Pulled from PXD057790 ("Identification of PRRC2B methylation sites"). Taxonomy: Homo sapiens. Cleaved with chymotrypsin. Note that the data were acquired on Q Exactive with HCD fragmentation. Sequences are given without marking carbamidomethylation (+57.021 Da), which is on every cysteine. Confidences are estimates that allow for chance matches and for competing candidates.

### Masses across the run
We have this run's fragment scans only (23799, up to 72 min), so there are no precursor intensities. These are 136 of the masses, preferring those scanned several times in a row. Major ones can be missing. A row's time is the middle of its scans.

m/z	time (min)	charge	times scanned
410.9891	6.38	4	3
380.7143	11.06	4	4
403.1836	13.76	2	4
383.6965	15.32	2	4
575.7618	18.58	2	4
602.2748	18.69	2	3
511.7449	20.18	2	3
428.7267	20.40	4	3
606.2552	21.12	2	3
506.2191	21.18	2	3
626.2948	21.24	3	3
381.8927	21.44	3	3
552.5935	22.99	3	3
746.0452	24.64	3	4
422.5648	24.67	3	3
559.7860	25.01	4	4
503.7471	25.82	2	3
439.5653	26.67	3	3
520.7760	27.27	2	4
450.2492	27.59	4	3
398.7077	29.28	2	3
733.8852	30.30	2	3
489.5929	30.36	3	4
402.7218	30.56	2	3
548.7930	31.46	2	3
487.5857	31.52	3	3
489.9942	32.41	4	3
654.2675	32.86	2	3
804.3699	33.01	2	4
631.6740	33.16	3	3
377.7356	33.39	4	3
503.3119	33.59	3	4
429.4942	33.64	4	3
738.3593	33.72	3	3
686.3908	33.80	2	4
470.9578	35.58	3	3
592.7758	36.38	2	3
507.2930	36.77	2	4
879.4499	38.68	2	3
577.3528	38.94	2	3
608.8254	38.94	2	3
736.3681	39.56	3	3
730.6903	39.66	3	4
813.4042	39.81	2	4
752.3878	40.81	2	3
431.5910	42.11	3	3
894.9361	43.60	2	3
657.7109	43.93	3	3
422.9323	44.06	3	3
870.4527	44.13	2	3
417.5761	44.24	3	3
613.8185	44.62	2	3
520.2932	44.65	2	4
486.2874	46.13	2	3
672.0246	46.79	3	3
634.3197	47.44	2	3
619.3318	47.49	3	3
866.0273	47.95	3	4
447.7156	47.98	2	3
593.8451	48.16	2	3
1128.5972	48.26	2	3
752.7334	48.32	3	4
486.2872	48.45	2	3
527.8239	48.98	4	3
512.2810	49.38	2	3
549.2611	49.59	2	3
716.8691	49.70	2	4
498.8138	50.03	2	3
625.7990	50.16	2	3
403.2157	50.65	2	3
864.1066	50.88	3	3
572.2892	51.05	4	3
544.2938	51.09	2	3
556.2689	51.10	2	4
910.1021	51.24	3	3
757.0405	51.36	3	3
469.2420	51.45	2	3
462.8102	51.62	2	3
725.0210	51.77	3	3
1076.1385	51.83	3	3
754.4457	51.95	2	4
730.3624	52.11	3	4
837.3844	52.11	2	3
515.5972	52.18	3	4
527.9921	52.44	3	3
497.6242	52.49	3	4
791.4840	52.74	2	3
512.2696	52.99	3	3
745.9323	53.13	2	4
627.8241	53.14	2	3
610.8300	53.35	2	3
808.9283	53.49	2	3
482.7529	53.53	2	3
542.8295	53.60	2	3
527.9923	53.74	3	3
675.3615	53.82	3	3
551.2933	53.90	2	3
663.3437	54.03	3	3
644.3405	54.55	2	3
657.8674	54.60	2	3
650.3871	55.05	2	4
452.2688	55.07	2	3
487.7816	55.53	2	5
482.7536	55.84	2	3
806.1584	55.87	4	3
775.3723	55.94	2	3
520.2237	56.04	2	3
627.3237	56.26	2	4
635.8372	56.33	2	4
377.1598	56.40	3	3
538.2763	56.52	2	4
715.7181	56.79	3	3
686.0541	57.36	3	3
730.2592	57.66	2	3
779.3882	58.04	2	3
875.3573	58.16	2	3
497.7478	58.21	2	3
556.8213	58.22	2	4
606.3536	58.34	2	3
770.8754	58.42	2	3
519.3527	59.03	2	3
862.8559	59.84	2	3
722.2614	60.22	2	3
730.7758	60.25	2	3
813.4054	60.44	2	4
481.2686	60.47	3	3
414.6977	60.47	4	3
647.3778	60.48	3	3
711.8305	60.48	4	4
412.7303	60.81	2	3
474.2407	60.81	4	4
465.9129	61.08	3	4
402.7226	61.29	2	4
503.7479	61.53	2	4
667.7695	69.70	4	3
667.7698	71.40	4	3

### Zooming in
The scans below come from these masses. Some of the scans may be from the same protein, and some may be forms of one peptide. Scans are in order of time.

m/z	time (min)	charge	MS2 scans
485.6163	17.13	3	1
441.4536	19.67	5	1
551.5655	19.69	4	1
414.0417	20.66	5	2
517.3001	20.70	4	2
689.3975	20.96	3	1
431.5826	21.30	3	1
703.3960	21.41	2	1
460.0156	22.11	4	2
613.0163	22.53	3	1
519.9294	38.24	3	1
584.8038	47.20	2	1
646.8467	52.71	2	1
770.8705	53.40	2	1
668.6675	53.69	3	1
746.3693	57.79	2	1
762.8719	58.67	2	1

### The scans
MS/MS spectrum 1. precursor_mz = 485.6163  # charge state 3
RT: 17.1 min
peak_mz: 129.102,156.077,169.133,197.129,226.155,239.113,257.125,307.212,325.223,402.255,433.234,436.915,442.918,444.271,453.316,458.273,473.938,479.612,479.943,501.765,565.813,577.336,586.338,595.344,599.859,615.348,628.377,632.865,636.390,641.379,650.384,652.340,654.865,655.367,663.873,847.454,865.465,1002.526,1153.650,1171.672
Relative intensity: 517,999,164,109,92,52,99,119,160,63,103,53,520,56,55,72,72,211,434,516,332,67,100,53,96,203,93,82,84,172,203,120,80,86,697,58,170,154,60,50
Top candidate: KPVKHGRPGIGATH
Estimated probability: 0.99
Also possible: none
From: Small ribosomal subunit protein uS19 (RPS15, P62841)
Peak labels: 156.077 [y1] | 257.125 [y2] | 652.340 [y7] | 865.465 [y9] | 433.234 [y9(2+)] | 1002.526 [y10] | 501.765 [y10(2+)] | 565.813 [y11(2+)] | 615.348 [y12(2+)] | 663.873 [y13(2+)] | 442.918 [y13(3+)] | 226.155 [b2] | 325.223 [b3] | 453.316 [b4] | 402.255 [b7(2+)] | 599.859 [b12(2+)] | 650.384 [b13(2+)] | 239.113 [y2-18] | 847.454 [y9-18] | 654.865 [y13-18(2+)] | 307.212 [b3-18] | 641.379 [b13-18(2+)] | 479.612 [precursor-18(3+)] | 479.943 [precursor-17(3+)] | 169.133 [int(PV-28)] | 197.129 [int(PV)] | 655.367 [y13-18(2+) isotope]

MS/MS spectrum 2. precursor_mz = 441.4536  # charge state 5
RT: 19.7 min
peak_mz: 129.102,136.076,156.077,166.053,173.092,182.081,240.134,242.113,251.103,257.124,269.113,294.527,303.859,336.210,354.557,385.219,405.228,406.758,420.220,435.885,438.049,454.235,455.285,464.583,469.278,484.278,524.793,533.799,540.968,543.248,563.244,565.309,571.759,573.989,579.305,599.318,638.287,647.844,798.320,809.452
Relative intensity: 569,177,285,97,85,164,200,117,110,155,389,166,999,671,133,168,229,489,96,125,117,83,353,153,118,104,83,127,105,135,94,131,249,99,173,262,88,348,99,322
Top candidate: RKAKKEAPPMEKPEVVKTH
Estimated probability: 0.99
Also possible: none
From: Small ribosomal subunit protein uS19 (RPS15, P62841)
Peak labels: 156.077 [y1] | 257.124 [y2] | 385.219 [y3] | 809.452 [y7] | 405.228 [y7(2+)] | 469.278 [y8(2+)] | 533.799 [y9(2+)] | 599.318 [y10(2+)] | 647.844 [y11(2+)] | 464.583 [y12(3+)] | 406.758 [b7(2+)] | 455.285 [b8(2+)] | 303.859 [b8(3+)] | 336.210 [b9(3+)] | 540.968 [b14(3+)] | 573.989 [b15(3+)] | 524.793 [y9-18(2+)] | 438.049 [precursor-17(5+)]

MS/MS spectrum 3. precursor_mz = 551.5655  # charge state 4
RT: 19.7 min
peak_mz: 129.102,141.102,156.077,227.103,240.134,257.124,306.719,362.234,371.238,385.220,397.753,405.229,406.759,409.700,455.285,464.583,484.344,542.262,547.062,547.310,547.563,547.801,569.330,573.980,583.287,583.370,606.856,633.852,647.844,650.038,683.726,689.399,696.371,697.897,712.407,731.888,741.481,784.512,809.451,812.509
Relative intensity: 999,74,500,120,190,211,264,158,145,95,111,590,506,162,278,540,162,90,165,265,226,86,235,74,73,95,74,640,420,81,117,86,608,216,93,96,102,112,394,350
The same neutral mass as scan 2, in a different charge state and at about the same time. Shared peaks include that scan's b8(2+), y1, y2, y3, y7, y7(2+), y11(2+) and y12(3+).
Top candidate: RKAKKEAPPMEKPEVVKTH
Estimated probability: 0.99
Also possible: none
From: Small ribosomal subunit protein uS19 (RPS15, P62841)
Peak labels: 156.077 [y1] | 257.124 [y2] | 385.220 [y3] | 809.451 [y7] | 405.229 [y7(2+)] | 647.844 [y11(2+)] | 696.371 [y12(2+)] | 464.583 [y12(3+)] | 731.888 [y13(2+)] | 306.719 [b5(2+)] | 371.238 [b6(2+)] | 812.509 [b7] | 406.759 [b7(2+)] | 455.285 [b8(2+)] | 569.330 [b10(2+)] | 633.852 [b11(2+)] | 697.897 [b12(2+)] | 362.234 [b6-18(2+)] | 397.753 [b7-18(2+)] | 784.512 [a7] | 547.062 [precursor-18(4+)] | 547.310 [precursor-17(4+)] | 227.103 [int(PE)] | 583.287 [int(PPMEK)] | 547.563 [precursor-17(4+) isotope]

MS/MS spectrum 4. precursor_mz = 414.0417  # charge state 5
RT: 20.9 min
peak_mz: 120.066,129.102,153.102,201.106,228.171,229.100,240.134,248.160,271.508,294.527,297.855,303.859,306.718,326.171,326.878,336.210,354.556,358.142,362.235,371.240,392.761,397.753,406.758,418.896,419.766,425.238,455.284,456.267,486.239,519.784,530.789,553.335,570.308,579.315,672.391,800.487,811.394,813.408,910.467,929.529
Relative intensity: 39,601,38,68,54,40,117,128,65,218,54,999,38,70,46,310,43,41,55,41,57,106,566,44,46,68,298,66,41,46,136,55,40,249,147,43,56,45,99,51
Against scan 2, the neutral mass is about 137.06 Da lighter. The peaks in common include scan 2's b7(2+), b8(2+), b8(3+) and b9(3+). Moved by the same mass, divided by the ion's charge: that scan's y2 to 120.066 (y1 here), y3 to 248.160 (y2 here), y7 to 672.391 (y6 here), y10(2+) to 530.789 (y9(2+) here), y11(2+) to 579.315 (y10(2+) here).
Top candidate: RKAKKEAPPMEKPEVVKT
Estimated probability: 0.99
Also possible: none
From: Small ribosomal subunit protein uS19 (RPS15, P62841)
Peak labels: 120.066 [y1] | 248.160 [y2] | 672.391 [y6] | 800.487 [y7] | 929.529 [y8] | 530.789 [y9(2+)] | 579.315 [y10(2+)] | 418.896 [y11(3+)] | 306.718 [b5(2+)] | 371.240 [b6(2+)] | 406.758 [b7(2+)] | 271.508 [b7(3+)] | 455.284 [b8(2+)] | 303.859 [b8(3+)] | 336.210 [b9(3+)] | 456.267 [y8-18(2+)] | 570.308 [y10-18(2+)] | 362.235 [b6-18(2+)] | 397.753 [b7-18(2+)] | 201.106 [int(PM-28)] | 228.171 [int(VK)] | 229.100 [int(PM)] | 326.171 [int(PEV)] | 358.142 [int(PME)] | 425.238 [int(PEVV)] | 486.239 [int(PMEK)] | 553.335 [int(PEVVK)]

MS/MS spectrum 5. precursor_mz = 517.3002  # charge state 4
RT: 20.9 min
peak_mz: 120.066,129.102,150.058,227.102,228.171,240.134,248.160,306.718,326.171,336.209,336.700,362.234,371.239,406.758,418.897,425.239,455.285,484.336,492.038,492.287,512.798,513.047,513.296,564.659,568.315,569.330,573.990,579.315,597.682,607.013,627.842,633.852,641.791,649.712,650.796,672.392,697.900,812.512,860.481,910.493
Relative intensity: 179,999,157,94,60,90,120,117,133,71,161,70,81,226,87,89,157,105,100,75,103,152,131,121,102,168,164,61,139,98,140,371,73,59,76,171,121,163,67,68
Same neutral mass as scan 4, in a different charge state and at about the same time. Recurring here: scan 4's b7(2+), b8(2+), b9(3+), y1, y2, y6, y10(2+) and y11(3+).
Top candidate: RKAKKEAPPMEKPEVVKT
Estimated probability: 0.99
Also possible: none
From: Small ribosomal subunit protein uS19 (RPS15, P62841)
Peak labels: 120.066 [y1] | 248.160 [y2] | 672.392 [y6] | 336.700 [y6(2+)] | 579.315 [y10(2+)] | 627.842 [y11(2+)] | 418.897 [y11(3+)] | 484.336 [b4] | 306.718 [b5(2+)] | 371.239 [b6(2+)] | 812.512 [b7] | 406.758 [b7(2+)] | 455.285 [b8(2+)] | 336.209 [b9(3+)] | 569.330 [b10(2+)] | 633.852 [b11(2+)] | 697.900 [b12(2+)] | 860.481 [b15(2+)] | 573.990 [b15(3+)] | 607.013 [b16(3+)] | 649.712 [b17(3+)] | 362.234 [b6-18(2+)] | 512.798 [precursor-18(4+)] | 513.047 [precursor-17(4+)] | 227.102 [int(PE)] | 228.171 [int(VK)] | 326.171 [int(PEV)] | 425.239 [int(PEVV)] | 513.296 [precursor-17(4+) isotope]

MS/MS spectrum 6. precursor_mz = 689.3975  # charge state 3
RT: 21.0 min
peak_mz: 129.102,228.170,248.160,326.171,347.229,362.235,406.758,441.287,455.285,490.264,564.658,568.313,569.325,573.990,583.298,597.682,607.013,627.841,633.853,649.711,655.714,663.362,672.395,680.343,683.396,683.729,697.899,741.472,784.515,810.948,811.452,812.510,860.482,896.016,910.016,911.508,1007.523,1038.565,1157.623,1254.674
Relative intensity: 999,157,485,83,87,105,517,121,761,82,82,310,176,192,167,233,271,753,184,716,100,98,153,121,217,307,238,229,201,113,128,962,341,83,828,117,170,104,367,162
The same neutral mass as scan 5, in a different charge state and at about the same time. The peaks in common include that scan's b7(2+), b8(2+), b11(2+), b12(2+), b15(2+), y2, y6 and y11(2+).
Top candidate: RKAKKEAPPMEKPEVVKT
Estimated probability: 0.98
Also possible: none
From: Small ribosomal subunit protein uS19 (RPS15, P62841)
Peak labels: 248.160 [y2] | 347.229 [y3] | 672.395 [y6] | 1157.623 [y10] | 1254.674 [y11] | 627.841 [y11(2+)] | 663.362 [y12(2+)] | 741.472 [b6] | 812.510 [b7] | 406.758 [b7(2+)] | 455.285 [b8(2+)] | 633.853 [b11(2+)] | 697.899 [b12(2+)] | 810.948 [b14(2+)] | 860.482 [b15(2+)] | 910.016 [b16(2+)] | 362.235 [b6-18(2+)] | 784.515 [a7] | 683.396 [precursor-18(3+)] | 683.729 [precursor-17(3+)] | 228.170 [int(VK)] | 326.171 [int(PEV)] | 680.343 [int(PPMEKP)] | 811.452 [b14(2+) isotope]

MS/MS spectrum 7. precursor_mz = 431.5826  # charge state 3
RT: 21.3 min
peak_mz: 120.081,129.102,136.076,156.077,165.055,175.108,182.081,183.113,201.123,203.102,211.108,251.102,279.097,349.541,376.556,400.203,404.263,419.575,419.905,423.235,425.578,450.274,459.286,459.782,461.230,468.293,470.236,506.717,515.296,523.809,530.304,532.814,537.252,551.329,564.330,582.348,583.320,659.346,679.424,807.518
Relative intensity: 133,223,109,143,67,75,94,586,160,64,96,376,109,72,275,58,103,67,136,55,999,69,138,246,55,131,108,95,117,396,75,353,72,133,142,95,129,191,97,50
Top candidate: EVEQKKKRTF
Estimated probability: 0.99
Also possible: none
From: Small ribosomal subunit protein uS19 (RPS15, P62841)
Peak labels: 423.235 [y3] | 551.329 [y4] | 679.424 [y5] | 807.518 [y6] | 404.263 [y6(2+)] | 468.293 [y7(2+)] | 532.814 [y8(2+)] | 582.348 [y9(2+)] | 564.330 [b9(2+)] | 459.286 [y7-18(2+)] | 459.782 [y7-17(2+)] | 523.809 [y8-18(2+)] | 211.108 [b2-18] | 201.123 [a2] | 425.578 [precursor-18(3+)] | 120.081 [immonium F]

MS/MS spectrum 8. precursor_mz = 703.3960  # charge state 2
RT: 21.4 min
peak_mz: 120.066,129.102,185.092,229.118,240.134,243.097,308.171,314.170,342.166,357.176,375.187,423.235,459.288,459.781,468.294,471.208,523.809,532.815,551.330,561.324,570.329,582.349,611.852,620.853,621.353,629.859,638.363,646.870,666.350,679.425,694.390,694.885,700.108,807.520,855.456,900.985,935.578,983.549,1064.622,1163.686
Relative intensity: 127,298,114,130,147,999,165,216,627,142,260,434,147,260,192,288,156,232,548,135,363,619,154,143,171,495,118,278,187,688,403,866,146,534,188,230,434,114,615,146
Compared with scan 7, the neutral mass is about 113.05 Da heavier. Shared peaks include that scan's y3, y4, y5, y6, y7(2+), y8(2+) and y9(2+). Shifted by that mass, divided by the ion's charge: that scan's b9(2+) to 620.853 (b10(2+) here).
Top candidate: (ac)-AEVEQKKKRTF
Estimated probability: 0.99
Also possible: none
From: Small ribosomal subunit protein uS19 (RPS15, P62841)
Peak labels: 423.235 [y3] | 551.330 [y4] | 679.425 [y5] | 807.520 [y6] | 935.578 [y7] | 468.294 [y7(2+)] | 1064.622 [y8] | 532.815 [y8(2+)] | 1163.686 [y9] | 582.349 [y9(2+)] | 646.870 [y10(2+)] | 243.097 [b2] | 342.166 [b3] | 471.208 [b4] | 855.456 [b7] | 983.549 [b8] | 570.329 [b9(2+)] | 620.853 [b10(2+)] | 459.288 [y7-18(2+)] | 459.781 [y7-17(2+)] | 523.809 [y8-18(2+)] | 561.324 [b9-18(2+)] | 611.852 [b10-18(2+)] | 314.170 [a3] | 694.390 [precursor-18(2+)] | 694.885 [precursor-17(2+)] | 229.118 [int(EV)] | 357.176 [int(VEQ)] | 621.353 [b10(2+) isotope]

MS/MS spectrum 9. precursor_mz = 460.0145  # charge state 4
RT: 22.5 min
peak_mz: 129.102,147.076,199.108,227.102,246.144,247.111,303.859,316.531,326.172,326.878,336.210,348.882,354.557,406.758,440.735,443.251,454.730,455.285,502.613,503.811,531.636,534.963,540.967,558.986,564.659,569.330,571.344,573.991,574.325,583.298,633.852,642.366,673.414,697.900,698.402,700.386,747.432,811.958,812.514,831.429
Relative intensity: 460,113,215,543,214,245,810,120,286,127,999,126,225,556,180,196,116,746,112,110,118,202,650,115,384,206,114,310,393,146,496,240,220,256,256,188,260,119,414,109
Compared with scan 6, this peptide measures about 229.14 Da lighter. The peaks in common include scan 6's b7, b7(2+), b8(2+), b11(2+) and b12(2+). Shifted by that mass: scan 6's y6 to 443.251 (y4 here).
Top candidate: RKAKKEAPPMEKPEVV
Estimated probability: 0.99
Also possible: none
From: Small ribosomal subunit protein uS19 (RPS15, P62841)
Peak labels: 443.251 [y4] | 571.344 [y5] | 700.386 [y6] | 831.429 [y7] | 812.514 [b7] | 406.758 [b7(2+)] | 455.285 [b8(2+)] | 303.859 [b8(3+)] | 503.811 [b9(2+)] | 336.210 [b9(3+)] | 569.330 [b10(2+)] | 633.852 [b11(2+)] | 697.900 [b12(2+)] | 540.967 [b14(3+)] | 573.991 [b15(3+)] | 199.108 [int(PE-28)] | 227.102 [int(PE)] | 326.172 [int(PEV)] | 574.325 [b15(3+) isotope] | 698.402 [b12(2+) isotope]

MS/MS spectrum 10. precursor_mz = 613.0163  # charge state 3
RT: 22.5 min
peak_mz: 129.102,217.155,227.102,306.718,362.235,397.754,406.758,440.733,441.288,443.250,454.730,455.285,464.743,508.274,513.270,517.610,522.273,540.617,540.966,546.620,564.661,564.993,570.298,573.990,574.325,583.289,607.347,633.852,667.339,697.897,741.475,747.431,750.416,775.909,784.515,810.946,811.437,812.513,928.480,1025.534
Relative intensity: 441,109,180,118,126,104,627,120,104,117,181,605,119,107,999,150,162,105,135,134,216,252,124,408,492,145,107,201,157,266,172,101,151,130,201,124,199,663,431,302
Same neutral mass as scan 9, in a different charge state and at about the same time. Shared peaks include that scan's b7, b7(2+), b8(2+), b11(2+), b12(2+) and y4.
Top candidate: RKAKKEAPPMEKPEVV
Estimated probability: 0.90
Also possible: none
From: Small ribosomal subunit protein uS19 (RPS15, P62841)
Peak labels: 217.155 [y2] | 443.250 [y4] | 928.480 [y8] | 464.743 [y8(2+)] | 1025.534 [y9] | 513.270 [y9(2+)] | 306.718 [b5(2+)] | 741.475 [b6] | 812.513 [b7] | 406.758 [b7(2+)] | 455.285 [b8(2+)] | 633.852 [b11(2+)] | 697.897 [b12(2+)] | 810.946 [b14(2+)] | 362.235 [b6-18(2+)] | 397.754 [b7-18(2+)] | 784.515 [a7] | 227.102 [int(PE)] | 583.289 [int(PPMEK)]

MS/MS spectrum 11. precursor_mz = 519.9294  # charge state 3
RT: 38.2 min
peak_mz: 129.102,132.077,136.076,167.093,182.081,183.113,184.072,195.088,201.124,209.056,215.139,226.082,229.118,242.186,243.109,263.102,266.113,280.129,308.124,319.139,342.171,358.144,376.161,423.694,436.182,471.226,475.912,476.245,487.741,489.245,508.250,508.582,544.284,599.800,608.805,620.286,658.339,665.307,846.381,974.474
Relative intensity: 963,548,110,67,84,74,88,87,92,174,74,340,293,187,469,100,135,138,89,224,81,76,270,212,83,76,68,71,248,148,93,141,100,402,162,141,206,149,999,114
Top candidate: NQVEIKPEMIGHY
Estimated probability: 0.99
Also possible: none
From: Small ribosomal subunit protein uS19 (RPS15, P62841)
Peak labels: 182.081 [y1] | 319.139 [y2] | 376.161 [y3] | 489.245 [y4] | 620.286 [y5] | 846.381 [y7] | 423.694 [y7(2+)] | 974.474 [y8] | 487.741 [y8(2+)] | 544.284 [y9(2+)] | 608.805 [y10(2+)] | 658.339 [y11(2+)] | 243.109 [b2] | 599.800 [y10-18(2+)] | 226.082 [b2-17] | 167.093 [int(GH-28)] | 195.088 [int(GH)] | 201.124 [int(VE-28)] | 229.118 [int(VE)] | 242.186 [int(IK)] | 358.144 [int(PEM)] | 471.226 [int(PEMI)] | 665.307 [int(PEMIGH)] | 136.076 [immonium Y]

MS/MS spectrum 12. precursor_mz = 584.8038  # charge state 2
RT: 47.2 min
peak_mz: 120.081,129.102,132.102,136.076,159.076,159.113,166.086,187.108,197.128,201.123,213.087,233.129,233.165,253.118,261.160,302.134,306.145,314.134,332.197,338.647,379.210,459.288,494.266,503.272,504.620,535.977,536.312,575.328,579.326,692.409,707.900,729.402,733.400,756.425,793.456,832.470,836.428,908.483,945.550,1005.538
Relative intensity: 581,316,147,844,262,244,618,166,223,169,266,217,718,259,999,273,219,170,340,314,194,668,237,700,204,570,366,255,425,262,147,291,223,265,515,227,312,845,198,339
Top candidate: unidentified

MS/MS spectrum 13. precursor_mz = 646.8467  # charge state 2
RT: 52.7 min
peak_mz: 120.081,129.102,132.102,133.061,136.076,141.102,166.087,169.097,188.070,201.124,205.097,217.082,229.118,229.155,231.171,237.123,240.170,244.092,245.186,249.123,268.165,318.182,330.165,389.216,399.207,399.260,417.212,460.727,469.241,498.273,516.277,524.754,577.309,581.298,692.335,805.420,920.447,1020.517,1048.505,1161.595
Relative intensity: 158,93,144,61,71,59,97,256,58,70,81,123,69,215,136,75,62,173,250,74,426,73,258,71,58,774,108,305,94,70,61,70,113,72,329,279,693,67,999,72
Top candidate: TYRGVDLDQLL
Estimated probability: 0.99
Also possible: none
From: Small ribosomal subunit protein uS19 (RPS15, P62841)
Peak labels: 132.102 [y1] | 245.186 [y2] | 577.309 [b5] | 692.335 [b6] | 805.420 [b7] | 920.447 [b8] | 460.727 [b8(2+)] | 1048.505 [b9] | 524.754 [b9(2+)] | 1161.595 [b10] | 581.298 [b10(2+)] | 237.123 [a2] | 201.124 [int(DL-28)] | 229.118 [int(DL)] | 244.092 [int(DQ)] | 136.076 [immonium Y]

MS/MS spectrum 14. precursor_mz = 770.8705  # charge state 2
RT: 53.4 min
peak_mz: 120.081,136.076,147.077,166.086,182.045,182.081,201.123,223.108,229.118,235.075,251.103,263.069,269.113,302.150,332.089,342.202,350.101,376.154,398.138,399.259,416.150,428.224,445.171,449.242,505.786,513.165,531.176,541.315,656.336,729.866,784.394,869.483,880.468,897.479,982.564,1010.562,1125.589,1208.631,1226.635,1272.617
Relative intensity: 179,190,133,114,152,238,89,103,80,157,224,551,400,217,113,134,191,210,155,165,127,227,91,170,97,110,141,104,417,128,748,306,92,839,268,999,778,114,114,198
Top candidate: RGVDLDQLLDM(ox)SY
Estimated probability: 0.99
Also possible: none
From: Small ribosomal subunit protein uS19 (RPS15, P62841)
Peak labels: 182.081 [y1] | 269.113 [y2] | 416.150 [y3] | 531.176 [y4] | 428.224 [b4] | 656.336 [b6] | 784.394 [b7] | 897.479 [b8] | 449.242 [b8(2+)] | 1010.562 [b9] | 505.786 [b9(2+)] | 1125.589 [b10] | 1272.617 [b11] | 251.103 [y2-18] | 398.138 [y3-18] | 513.165 [y4-18] | 1208.631 [b11-64] | 869.483 [a8] | 982.564 [a9] | 201.123 [int(DL-28)] | 229.118 [int(DL)] | 235.075 [int(M(ox)S)] | 263.069 [int(DM(ox))] | 332.089 [int(DM(ox)S-18)] | 342.202 [int(LLD)] | 350.101 [int(DM(ox)S)] | 376.154 [int(LDM(ox))] | 136.076 [immonium Y]

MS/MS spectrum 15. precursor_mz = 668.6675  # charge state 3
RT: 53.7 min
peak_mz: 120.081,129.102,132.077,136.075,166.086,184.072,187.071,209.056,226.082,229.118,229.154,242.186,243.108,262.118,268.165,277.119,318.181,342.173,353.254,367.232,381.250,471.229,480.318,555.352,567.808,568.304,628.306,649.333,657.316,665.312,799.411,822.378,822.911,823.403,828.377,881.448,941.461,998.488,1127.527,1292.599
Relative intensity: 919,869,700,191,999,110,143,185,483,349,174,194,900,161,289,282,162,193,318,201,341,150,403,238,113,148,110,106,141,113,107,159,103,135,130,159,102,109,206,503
Compared with scan 11, this peptide measures about 446.21 Da heavier. The peaks in common include scan 11's b2. Shifted by that mass, divided by the ion's charge: that scan's y3 to 822.378 (y7 here), y7 to 1292.599 (y11 here), y11(2+) to 881.448 (y15(2+) here).
Top candidate: NQVEIKPEMIGHYLGEF
Estimated probability: 0.90
Also possible: none
From: Small ribosomal subunit protein uS19 (RPS15, P62841)
Peak labels: 166.086 [y1] | 822.378 [y7] | 1292.599 [y11] | 881.448 [y15(2+)] | 243.108 [b2] | 277.119 [y2-18] | 822.911 [y14-18(2+)] | 823.403 [y14-17(2+)] | 226.082 [b2-17] | 187.071 [int(GE)] | 229.118 [int(VE)] | 242.186 [int(IK)] | 471.229 [int(PEMI)] | 665.312 [int(PEMIGH)] | 120.081 [immonium F] | 136.075 [immonium Y]

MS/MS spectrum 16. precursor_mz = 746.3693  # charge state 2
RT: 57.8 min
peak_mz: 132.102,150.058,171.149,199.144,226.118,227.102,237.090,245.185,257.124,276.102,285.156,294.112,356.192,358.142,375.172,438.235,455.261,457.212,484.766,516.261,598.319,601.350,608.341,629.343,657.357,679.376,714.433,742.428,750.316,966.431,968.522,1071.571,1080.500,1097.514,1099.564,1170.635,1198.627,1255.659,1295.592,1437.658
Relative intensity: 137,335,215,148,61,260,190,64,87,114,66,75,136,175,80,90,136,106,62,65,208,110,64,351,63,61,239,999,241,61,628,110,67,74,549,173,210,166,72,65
Top candidate: RDMIILPEMVGSM
Estimated probability: 0.99
Also possible: none
From: Small ribosomal subunit protein uS19 (RPS15, P62841)
Peak labels: 150.058 [y1] | 237.090 [y2] | 294.112 [y3] | 750.316 [y7] | 516.261 [b4] | 629.343 [b5] | 742.428 [b6] | 968.522 [b8] | 484.766 [b8(2+)] | 1099.564 [b9] | 1198.627 [b10] | 1255.659 [b11] | 276.102 [y3-18] | 375.172 [y4-18] | 601.350 [a5] | 714.433 [a6] | 1071.571 [a9] | 1170.635 [a10] | 227.102 [int(PE)] | 358.142 [int(PEM)] | 457.212 [int(PEMV)]

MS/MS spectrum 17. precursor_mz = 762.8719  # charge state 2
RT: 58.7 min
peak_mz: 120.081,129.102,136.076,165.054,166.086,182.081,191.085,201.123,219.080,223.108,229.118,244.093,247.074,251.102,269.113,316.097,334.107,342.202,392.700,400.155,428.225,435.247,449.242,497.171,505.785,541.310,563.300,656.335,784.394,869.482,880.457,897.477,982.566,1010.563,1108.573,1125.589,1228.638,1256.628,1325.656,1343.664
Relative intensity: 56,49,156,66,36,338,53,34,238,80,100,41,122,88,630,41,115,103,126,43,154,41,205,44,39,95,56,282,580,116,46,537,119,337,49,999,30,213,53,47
Compared with scan 14, the neutral mass is about 16.00 Da lighter. The peaks in common include scan 14's b7, b8, b8(2+), b9, b9(2+), b10, y1 and y2. Moved by the same mass: that scan's b11 to 1256.628, y3 to 400.155.
Top candidate: RGVDLDQLLDMSY
Estimated probability: 0.99
Also possible: none
From: Small ribosomal subunit protein uS19 (RPS15, P62841)
Peak labels: 182.081 [y1] | 269.113 [y2] | 400.155 [y3] | 428.225 [b4] | 541.310 [b5] | 656.335 [b6] | 784.394 [b7] | 392.700 [b7(2+)] | 897.477 [b8] | 449.242 [b8(2+)] | 1010.563 [b9] | 505.785 [b9(2+)] | 1125.589 [b10] | 563.300 [b10(2+)] | 1256.628 [b11] | 1343.664 [b12] | 251.102 [y2-18] | 497.171 [y4-18] | 880.457 [b8-17] | 1108.573 [b10-17] | 1325.656 [b12-18] | 869.482 [a8] | 982.566 [a9] | 1228.638 [a11] | 191.085 [int(MS-28)] | 201.123 [int(DL-28)] | 219.080 [int(MS)] | 229.118 [int(DL)] | 244.093 [int(DQ)] | 247.074 [int(DM)] | 316.097 [int(DMS-18)] | 334.107 [int(DMS)] | 342.202 [int(LLD)] | 136.076 [immonium Y]

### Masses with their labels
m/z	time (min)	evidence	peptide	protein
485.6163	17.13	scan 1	KPVKHGRPGIGATH	RPS15
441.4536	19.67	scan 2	RKAKKEAPPMEKPEVVKTH	RPS15
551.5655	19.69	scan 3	RKAKKEAPPMEKPEVVKTH	RPS15
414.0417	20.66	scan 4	RKAKKEAPPMEKPEVVKT	RPS15
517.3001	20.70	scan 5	RKAKKEAPPMEKPEVVKT	RPS15
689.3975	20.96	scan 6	RKAKKEAPPMEKPEVVKT	RPS15
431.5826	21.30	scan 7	EVEQKKKRTF	RPS15
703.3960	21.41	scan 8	(ac)-AEVEQKKKRTF	RPS15
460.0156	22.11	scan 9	RKAKKEAPPMEKPEVV	RPS15
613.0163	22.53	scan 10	RKAKKEAPPMEKPEVV	RPS15
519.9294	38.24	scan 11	NQVEIKPEMIGHY	RPS15
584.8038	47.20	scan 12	unknown	-
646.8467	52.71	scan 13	TYRGVDLDQLL	RPS15
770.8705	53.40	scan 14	RGVDLDQLLDM(ox)SY	RPS15
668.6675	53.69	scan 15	NQVEIKPEMIGHYLGEF	RPS15
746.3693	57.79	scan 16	RDMIILPEMVGSM	RPS15
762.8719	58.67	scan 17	RGVDLDQLLDMSY	RPS15

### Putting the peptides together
- Scans 1, 2, 3, 4, 5, 6, 7, 8, 9, 10, 11, 13, 14, 15, 16 and 17: 11 peptides of Small ribosomal subunit protein uS19 (RPS15, P62841). These scans cover residues 2-12, 16-30, 61-79, 81-93, 103-119 and 124-137 of its 145 residues.